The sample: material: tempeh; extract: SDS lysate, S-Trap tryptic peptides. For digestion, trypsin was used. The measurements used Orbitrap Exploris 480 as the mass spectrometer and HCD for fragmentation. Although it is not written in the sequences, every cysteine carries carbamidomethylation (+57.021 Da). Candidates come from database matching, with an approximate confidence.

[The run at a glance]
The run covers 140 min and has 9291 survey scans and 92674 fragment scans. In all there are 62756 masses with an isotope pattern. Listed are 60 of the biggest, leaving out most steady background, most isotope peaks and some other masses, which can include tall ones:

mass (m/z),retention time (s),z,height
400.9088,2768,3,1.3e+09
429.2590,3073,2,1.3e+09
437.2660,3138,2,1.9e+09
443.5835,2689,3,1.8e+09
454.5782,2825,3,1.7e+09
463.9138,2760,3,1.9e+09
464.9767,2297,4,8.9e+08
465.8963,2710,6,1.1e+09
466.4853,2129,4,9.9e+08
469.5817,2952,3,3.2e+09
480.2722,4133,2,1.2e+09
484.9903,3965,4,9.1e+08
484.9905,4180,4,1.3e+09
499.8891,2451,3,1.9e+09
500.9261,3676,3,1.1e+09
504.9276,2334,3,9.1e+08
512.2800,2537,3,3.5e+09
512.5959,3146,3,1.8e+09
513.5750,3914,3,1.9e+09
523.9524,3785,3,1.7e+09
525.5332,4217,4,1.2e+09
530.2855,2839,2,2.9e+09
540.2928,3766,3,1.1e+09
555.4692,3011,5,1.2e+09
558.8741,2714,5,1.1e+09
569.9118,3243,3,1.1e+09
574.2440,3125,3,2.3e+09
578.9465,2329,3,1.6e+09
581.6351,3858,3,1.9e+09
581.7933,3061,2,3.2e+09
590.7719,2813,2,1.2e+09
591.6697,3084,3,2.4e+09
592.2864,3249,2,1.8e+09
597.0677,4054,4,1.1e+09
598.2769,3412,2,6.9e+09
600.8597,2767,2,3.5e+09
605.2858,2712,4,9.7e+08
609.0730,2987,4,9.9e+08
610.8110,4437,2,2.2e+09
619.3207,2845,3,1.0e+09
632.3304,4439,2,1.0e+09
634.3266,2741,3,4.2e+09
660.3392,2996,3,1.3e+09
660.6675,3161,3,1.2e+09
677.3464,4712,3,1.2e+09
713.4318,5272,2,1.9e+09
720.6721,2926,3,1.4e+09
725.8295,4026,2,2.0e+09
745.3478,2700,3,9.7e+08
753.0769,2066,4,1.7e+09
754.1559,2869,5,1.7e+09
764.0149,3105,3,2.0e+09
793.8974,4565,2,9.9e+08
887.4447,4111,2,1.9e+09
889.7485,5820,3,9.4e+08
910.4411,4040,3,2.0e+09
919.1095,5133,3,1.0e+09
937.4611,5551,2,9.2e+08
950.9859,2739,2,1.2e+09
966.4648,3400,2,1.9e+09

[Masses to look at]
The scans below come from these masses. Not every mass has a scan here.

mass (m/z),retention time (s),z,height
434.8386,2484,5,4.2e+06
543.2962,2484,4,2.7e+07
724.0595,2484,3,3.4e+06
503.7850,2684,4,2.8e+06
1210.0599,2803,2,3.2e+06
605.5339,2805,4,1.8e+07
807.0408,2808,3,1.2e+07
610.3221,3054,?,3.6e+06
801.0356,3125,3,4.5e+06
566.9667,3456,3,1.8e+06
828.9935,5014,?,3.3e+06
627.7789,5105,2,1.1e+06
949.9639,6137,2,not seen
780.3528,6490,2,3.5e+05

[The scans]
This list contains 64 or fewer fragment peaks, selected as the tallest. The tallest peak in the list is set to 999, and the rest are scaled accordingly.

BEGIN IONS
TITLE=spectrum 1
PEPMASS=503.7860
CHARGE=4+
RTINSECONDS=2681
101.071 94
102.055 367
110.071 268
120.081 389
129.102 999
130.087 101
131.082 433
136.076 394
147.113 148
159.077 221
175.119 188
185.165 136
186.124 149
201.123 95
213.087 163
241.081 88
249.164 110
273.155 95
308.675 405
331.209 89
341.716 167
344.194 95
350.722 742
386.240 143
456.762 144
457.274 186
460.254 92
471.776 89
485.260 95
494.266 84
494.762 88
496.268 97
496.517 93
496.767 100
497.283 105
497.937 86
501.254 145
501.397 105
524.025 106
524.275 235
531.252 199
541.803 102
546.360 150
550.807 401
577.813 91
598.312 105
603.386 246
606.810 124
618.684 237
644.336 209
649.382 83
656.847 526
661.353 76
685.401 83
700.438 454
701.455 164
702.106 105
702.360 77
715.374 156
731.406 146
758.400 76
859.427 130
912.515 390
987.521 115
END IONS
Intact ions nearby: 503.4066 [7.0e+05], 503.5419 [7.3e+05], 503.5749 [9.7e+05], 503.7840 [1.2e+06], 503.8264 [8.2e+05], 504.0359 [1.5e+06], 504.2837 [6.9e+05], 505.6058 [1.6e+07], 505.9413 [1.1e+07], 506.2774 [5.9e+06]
Peaks accounted for:
147.113  y1
546.360  y5
603.386  y6
700.438  y7
350.722  y7++
912.515  y9
456.762  y9++
649.382  y13++
618.684  y18+++
159.077  b2
531.252  b5
644.336  b6
715.374  b7
859.427  b9
987.521  b10
494.266  b10++
550.807  b11++
656.847  b13++
129.102  y1-H2O
130.087  y1-NH3
201.123  y2-NH3
341.716  y7-H2O++
485.260  b10-H2O++
541.803  b11-H2O++
131.082  a2
186.124  internal-GK
213.087  internal-PD
273.155  internal-SGK
344.194  internal-ASGK
386.240  internal-SGKI
102.055  immonium E
Candidates, best first:
#1 SASREIASGKIPDPGSLKAK | 99%

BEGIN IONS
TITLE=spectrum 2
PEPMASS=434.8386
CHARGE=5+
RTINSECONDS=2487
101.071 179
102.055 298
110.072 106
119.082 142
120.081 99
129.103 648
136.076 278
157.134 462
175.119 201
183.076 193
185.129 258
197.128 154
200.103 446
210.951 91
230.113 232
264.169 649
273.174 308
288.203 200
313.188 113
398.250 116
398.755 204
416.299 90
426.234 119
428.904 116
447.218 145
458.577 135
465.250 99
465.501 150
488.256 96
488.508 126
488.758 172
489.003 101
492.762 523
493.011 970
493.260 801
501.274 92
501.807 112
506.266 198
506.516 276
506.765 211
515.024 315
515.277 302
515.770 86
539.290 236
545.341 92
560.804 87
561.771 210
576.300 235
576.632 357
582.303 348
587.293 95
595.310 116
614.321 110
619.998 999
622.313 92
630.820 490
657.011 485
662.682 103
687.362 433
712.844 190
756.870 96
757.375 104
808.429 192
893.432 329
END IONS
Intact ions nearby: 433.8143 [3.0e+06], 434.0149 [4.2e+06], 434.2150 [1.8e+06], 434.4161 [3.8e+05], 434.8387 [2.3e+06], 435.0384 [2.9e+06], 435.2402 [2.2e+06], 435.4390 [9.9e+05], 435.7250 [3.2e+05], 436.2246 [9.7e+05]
Peaks accounted for:
175.119  y1
288.203  y2
416.299  y3
545.341  y4
273.174  y4++
630.820  y10++
687.362  y11++
458.577  y11+++
501.274  y12+++
808.429  y13++
539.290  y13+++
582.303  y14+++
619.998  y15+++
662.682  y16+++
185.129  b2
313.188  b3
264.169  y4-H2O++
157.134  a2
101.071  immonium Q
102.055  immonium E
Candidates, best first:
#1 LAQIENKLSERNNDEKLR | 99%

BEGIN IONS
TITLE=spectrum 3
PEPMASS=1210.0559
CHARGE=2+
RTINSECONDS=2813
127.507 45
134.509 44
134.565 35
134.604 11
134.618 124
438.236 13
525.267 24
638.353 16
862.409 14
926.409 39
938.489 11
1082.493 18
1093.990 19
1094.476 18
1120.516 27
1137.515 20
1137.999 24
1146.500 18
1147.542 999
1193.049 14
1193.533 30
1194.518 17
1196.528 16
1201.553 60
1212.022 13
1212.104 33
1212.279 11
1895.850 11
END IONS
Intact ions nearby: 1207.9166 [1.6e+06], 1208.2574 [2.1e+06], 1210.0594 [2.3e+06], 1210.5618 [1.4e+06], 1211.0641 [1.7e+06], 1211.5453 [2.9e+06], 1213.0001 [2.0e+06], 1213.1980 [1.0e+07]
Peaks accounted for:
438.236  y4
525.267  y5
638.353  y6
938.489  y10
1094.476  b9
1137.515  y21-NH3++
1201.553  p-NH3++
Candidates, best first:
#1 KQ(deam)GQHQQEEEEEGGSVLSGFSK | 15%
#2 KQGQHQ(deam)QEEEEEGGSVLSGFSK | 15%
#3 KQGQHQQ(deam)EEEEEGGSVLSGFSK | 15%
#4 KQGQ(deam)HQQEEEEEGGSVLSGFSK | 15%
These differ only in where the modification sits.

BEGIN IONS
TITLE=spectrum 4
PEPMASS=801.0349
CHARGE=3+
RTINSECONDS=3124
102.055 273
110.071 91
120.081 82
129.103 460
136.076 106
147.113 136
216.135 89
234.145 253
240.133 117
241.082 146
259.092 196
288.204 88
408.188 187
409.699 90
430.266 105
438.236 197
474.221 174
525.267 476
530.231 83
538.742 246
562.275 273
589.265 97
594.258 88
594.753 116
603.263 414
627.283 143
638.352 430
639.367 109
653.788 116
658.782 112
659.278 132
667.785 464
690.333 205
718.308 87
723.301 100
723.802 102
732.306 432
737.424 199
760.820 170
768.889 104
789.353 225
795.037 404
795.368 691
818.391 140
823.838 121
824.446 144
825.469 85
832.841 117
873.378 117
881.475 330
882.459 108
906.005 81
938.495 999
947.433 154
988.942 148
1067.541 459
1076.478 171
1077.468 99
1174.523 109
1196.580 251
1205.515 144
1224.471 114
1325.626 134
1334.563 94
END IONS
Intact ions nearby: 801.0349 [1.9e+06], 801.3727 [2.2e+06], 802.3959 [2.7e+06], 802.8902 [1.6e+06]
Peaks accounted for:
147.113  y1
234.145  y2
438.236  y4
525.267  y5
638.352  y6
737.424  y7
824.446  y8
881.475  y9
938.495  y10
1067.541  y11
1196.580  y12
1325.626  y13
988.942  y18++
562.275  b5
690.333  b6
818.391  b7
409.699  b7++
947.433  b8
474.221  b8++
1076.478  b9
538.742  b9++
1205.515  b10
603.263  b10++
1334.563  b11
667.785  b11++
732.306  b12++
760.820  b13++
832.841  b15++
129.103  y1-H2O
216.135  y2-H2O
240.133  b2-NH3
120.081  b2-H2O++
408.188  b4-NH3
530.231  b9-NH3++
594.258  b10-H2O++
594.753  b10-NH3++
658.782  b11-H2O++
659.278  b11-NH3++
723.301  b12-H2O++
823.838  b15-H2O++
873.378  b16-H2O++
795.037  p-H2O+++
795.368  p-NH3+++
241.082  internal-EE-H2O
259.092  internal-EE
102.055  immonium E
110.071  immonium H
723.802  b12-H2O++ iso1
Candidates, best first:
#1 KQGQ(-nh3)HQQEEEEEGGSVLSGFSK | 45%
#2 KQ(-nh3)GQHQQEEEEEGGSVLSGFSK | 30%
These differ only in where the modification sits.

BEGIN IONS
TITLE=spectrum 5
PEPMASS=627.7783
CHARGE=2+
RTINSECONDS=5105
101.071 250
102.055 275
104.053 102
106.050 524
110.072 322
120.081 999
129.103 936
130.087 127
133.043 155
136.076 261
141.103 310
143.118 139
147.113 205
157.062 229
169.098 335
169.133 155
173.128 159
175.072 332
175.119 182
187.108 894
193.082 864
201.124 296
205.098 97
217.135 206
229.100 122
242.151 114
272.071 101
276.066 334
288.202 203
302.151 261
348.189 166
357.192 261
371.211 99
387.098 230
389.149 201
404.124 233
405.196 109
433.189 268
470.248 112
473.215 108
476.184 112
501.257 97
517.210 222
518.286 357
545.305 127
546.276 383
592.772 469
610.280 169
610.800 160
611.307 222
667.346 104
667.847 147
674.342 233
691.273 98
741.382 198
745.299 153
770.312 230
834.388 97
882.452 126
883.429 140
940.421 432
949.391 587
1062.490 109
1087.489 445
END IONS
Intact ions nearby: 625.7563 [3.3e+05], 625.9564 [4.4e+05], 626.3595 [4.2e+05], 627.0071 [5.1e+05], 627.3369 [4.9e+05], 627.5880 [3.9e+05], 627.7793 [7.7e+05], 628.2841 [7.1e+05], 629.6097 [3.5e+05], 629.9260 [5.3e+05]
Peaks accounted for:
106.050  y1
193.082  y2
205.098  b2
302.151  b3
433.189  b4
546.276  b5
674.342  b6
949.391  b8
1062.490  b9
175.072  y2-H2O
691.273  y6-H2O
405.196  a4
389.149  internal-CDL
404.124  internal-QCD
476.184  internal-CDLS
517.210  internal-IQCD
745.299  internal-PMIQCD
101.071  immonium Q
104.053  immonium M
120.081  immonium F
133.043  immonium C(cam)
Candidates, best first:
#1 FGPMIQCDLSS | 99%

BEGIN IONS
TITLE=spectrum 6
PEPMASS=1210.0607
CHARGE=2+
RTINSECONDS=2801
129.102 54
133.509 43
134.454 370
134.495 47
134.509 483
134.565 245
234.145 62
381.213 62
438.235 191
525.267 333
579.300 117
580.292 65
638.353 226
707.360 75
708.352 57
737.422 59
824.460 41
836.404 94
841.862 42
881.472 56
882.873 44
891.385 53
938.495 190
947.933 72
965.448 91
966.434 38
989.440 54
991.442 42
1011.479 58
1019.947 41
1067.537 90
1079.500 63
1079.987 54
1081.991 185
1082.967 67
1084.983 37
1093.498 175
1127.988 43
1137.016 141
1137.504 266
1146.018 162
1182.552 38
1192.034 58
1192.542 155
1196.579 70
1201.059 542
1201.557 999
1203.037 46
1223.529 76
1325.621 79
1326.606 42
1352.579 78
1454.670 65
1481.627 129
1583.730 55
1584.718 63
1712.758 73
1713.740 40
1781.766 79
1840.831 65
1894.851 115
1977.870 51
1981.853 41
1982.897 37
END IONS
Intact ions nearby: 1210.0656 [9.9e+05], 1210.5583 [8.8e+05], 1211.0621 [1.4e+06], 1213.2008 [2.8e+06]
Peaks accounted for:
234.145  y2
381.213  y3
438.235  y4
525.267  y5
638.353  y6
737.422  y7
824.460  y8
881.472  y9
938.495  y10
1067.537  y11
1196.579  y12
1325.621  y13
1454.670  y14
1583.730  y15
1712.758  y16
1840.831  y17
1977.870  y18
989.440  y18++
1081.991  y20++
1146.018  y21++
579.300  b5
707.360  b6
836.404  b7
965.448  b8
1223.529  b10
1352.579  b11
1481.627  b12
841.862  b15++
1781.766  b16
891.385  b16++
1894.851  b17
947.933  b17++
1981.853  b18
991.442  b18++
1019.947  b19++
1093.498  b20++
1137.016  b21++
129.102  y1-H2O
1137.504  y21-NH3++
882.873  b16-NH3++
1084.983  b20-NH3++
1127.988  b21-H2O++
1201.059  p-H2O++
1201.557  p-NH3++
Candidates, best first:
#1 KQGQHQQ(deam)EEEEEGGSVLSGFSK | 95%

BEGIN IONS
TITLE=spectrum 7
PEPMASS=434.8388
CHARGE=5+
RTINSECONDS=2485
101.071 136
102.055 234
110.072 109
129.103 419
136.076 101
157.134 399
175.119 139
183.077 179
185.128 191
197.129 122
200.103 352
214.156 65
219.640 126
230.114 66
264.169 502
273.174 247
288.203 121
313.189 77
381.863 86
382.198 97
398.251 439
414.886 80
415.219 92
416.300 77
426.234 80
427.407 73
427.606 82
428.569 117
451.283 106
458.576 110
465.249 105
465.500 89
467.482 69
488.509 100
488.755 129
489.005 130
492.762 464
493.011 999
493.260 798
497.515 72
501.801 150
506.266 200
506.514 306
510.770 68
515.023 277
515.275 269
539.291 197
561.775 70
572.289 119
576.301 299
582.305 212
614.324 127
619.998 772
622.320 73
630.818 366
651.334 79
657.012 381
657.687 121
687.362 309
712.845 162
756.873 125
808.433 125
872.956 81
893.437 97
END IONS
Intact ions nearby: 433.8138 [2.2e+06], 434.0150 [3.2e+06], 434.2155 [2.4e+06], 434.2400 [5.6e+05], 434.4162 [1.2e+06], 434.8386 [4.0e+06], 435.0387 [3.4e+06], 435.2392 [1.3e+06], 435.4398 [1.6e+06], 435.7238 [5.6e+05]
The same precursor as scan 2 and at about the same time. The peaks in common include scan 2's y4++, y10++, y11++, y11+++, y13++, y13+++, y14+++ and y15+++.
Peaks accounted for:
175.119  y1
288.203  y2
416.300  y3
273.174  y4++
630.818  y10++
687.362  y11++
458.576  y11+++
808.433  y13++
539.291  y13+++
872.956  y14++
582.305  y14+++
619.998  y15+++
185.128  b2
313.189  b3
264.169  y4-H2O++
157.134  a2
101.071  immonium Q
102.055  immonium E
Candidates, best first:
#1 LAQIENKLSERNNDEKLR | 99%

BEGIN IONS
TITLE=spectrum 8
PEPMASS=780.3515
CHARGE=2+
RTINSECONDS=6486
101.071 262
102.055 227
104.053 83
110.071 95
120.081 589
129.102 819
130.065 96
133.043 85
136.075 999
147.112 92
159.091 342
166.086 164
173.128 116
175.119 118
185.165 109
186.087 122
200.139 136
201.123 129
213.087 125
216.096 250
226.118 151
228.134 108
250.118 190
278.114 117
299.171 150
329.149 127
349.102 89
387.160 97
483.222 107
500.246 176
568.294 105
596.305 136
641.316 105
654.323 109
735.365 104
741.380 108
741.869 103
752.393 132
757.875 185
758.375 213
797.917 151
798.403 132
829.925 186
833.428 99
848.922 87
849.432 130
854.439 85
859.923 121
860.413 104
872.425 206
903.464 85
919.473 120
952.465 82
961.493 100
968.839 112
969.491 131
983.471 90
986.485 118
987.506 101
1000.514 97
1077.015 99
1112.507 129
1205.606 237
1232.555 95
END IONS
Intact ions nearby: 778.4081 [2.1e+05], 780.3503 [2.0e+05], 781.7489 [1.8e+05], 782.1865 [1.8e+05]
Peaks accounted for:
166.086  y1
329.149  y2
216.096  b2
387.160  b4
500.246  b5
986.485  b10
483.222  b5-NH3
596.305  b6-NH3
752.393  b8-NH3
349.102  internal-CGM
104.053  immonium M
120.081  immonium F
133.043  immonium C(cam)
136.075  immonium Y
Candidates, best first:
#1 NTGNLLGVCGMNYF | 90%

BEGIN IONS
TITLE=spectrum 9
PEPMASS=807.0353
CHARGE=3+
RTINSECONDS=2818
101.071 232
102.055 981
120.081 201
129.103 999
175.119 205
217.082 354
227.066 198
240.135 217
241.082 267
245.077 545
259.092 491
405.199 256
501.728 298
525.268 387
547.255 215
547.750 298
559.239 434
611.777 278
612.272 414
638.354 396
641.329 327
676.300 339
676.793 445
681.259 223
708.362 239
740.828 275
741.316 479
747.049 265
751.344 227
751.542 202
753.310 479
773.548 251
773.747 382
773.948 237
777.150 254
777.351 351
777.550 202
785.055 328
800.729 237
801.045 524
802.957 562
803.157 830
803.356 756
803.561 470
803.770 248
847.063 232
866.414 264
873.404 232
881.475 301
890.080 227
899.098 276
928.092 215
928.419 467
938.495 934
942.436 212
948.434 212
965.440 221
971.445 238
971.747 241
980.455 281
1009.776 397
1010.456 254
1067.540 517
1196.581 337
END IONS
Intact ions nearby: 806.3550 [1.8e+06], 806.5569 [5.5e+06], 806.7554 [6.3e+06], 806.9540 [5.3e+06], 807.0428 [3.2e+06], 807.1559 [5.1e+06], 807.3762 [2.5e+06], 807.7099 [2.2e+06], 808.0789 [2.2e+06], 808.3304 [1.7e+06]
Peaks accounted for:
525.268  y5
638.354  y6
881.475  y9
938.495  y10
1067.540  y11
1196.581  y12
965.440  b8
547.750  b9++
612.272  b10++
676.793  b11++
741.316  b12++
129.103  y1-H2O
240.135  b2-NH3
120.081  b2-H2O++
801.045  p-H2O+++
101.071  immonium Q
102.055  immonium E
Candidates, best first:
#1 KQGQHQQ(deam)EEEEEGGSVLSGFSK | 25%
#2 KQGQHQ(deam)QEEEEEGGSVLSGFSK | 25%
#3 KQGQ(deam)HQQEEEEEGGSVLSGFSK | 20%
#4 KQ(deam)GQHQQEEEEEGGSVLSGFSK | 10%
These differ only in where the modification sits.

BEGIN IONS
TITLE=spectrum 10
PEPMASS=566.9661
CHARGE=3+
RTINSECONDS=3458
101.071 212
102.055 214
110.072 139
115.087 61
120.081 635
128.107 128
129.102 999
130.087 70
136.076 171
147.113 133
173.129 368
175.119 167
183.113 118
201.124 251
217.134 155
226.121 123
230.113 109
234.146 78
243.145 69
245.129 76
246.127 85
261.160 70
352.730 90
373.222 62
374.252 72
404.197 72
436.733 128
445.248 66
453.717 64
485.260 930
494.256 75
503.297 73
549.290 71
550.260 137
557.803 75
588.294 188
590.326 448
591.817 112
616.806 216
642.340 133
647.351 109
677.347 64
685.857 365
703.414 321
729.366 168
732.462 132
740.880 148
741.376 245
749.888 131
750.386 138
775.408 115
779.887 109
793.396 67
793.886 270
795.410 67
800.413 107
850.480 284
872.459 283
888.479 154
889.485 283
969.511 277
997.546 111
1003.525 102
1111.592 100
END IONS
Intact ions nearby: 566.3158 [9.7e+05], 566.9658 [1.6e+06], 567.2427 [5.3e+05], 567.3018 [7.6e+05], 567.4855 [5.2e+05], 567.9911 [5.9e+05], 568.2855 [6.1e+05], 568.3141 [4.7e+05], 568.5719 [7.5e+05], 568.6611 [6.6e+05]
Peaks accounted for:
147.113  y1
374.252  y3
503.297  y4
590.326  y5
703.414  y6
850.480  y7
997.546  y8
1111.592  y9
591.817  y10++
642.340  y11++
685.857  y12++
749.888  y13++
800.413  y14++
201.124  b2
588.294  b6
129.102  y1-H2O
130.087  y1-NH3
243.145  y4-H2O++
677.347  y12-NH3++
740.880  y13-H2O++
741.376  y13-NH3++
183.113  b2-H2O
173.129  a2
101.071  immonium Q
102.055  immonium E
120.081  immonium F
750.386  y13++ iso1
Candidates, best first:
#1 VTQSTANFFISEARK | 99%

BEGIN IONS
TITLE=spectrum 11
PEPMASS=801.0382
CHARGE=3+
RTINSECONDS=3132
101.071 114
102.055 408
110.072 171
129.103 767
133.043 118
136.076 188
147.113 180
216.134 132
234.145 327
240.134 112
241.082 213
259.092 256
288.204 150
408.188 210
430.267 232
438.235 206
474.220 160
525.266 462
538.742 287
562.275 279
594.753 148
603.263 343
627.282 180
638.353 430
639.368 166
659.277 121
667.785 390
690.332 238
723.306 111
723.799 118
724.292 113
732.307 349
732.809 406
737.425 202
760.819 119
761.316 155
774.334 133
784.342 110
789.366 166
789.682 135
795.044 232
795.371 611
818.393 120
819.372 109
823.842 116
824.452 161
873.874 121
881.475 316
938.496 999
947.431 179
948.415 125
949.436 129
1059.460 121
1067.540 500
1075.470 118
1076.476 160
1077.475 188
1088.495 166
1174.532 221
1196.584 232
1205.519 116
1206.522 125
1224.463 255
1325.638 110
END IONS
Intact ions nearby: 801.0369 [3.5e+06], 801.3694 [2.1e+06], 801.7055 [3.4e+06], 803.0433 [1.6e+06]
Peaks accounted for:
147.113  y1
234.145  y2
438.235  y4
525.266  y5
638.353  y6
737.425  y7
824.452  y8
881.475  y9
938.496  y10
1067.540  y11
1196.584  y12
562.275  b5
690.332  b6
818.393  b7
947.431  b8
474.220  b8++
1076.476  b9
538.742  b9++
1205.519  b10
603.263  b10++
667.785  b11++
732.307  b12++
760.819  b13++
129.103  y1-H2O
216.134  y2-H2O
240.134  b2-NH3
408.188  b4-NH3
1059.460  b9-NH3
594.753  b10-NH3++
659.277  b11-NH3++
723.306  b12-H2O++
723.799  b12-NH3++
823.842  b15-H2O++
873.874  b16-NH3++
1075.470  b20-H2O++
241.082  internal-EE-H2O
259.092  internal-EE
101.071  immonium Q
102.055  immonium E
110.072  immonium H
732.809  b12++ iso1
761.316  b13++ iso1
1077.475  b9 iso1
1206.522  b10 iso1
Candidates, best first:
#1 KQGQ(-nh3)HQQEEEEEGGSVLSGFSK | 40%
#2 KQ(-nh3)GQHQQEEEEEGGSVLSGFSK | 30%
These differ only in where the modification sits.

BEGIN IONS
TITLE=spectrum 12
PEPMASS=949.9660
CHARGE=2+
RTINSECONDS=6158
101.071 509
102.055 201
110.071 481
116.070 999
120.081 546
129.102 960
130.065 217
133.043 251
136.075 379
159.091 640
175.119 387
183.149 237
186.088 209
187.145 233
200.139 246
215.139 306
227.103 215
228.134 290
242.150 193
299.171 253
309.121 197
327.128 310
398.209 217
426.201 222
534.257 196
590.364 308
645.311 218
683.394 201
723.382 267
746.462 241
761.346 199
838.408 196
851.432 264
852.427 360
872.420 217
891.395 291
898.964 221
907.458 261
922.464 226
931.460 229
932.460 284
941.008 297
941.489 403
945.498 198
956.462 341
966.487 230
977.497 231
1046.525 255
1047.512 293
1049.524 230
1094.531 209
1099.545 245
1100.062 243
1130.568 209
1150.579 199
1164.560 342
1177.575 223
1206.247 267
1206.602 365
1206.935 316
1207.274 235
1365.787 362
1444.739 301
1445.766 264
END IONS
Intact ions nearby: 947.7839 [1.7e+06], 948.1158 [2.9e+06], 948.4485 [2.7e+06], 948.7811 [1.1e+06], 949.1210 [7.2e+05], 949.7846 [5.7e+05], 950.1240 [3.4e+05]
Peaks accounted for: none made
Candidates, best first: no peptide assigned

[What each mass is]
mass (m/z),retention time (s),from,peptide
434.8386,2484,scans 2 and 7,LAQIENKLSERNNDEKLR
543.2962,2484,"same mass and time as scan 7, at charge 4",LAQIENKLSERNNDEKLR
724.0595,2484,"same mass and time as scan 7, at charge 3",LAQIENKLSERNNDEKLR
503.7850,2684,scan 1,SASREIASGKIPDPGSLKAK
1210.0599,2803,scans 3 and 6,KQGQHQQ(deam)EEEEEGGSVLSGFSK
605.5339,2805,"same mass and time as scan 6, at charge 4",KQGQHQQ(deam)EEEEEGGSVLSGFSK
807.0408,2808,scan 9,KQGQHQQ(deam)EEEEEGGSVLSGFSK (site uncertain)
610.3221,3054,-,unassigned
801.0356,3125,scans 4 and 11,KQGQ(-nh3)HQQEEEEEGGSVLSGFSK (only a guess)
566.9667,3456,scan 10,VTQSTANFFISEARK
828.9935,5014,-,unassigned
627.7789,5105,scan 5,FGPMIQCDLSS
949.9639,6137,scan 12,unassigned
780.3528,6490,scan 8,NTGNLLGVCGMNYF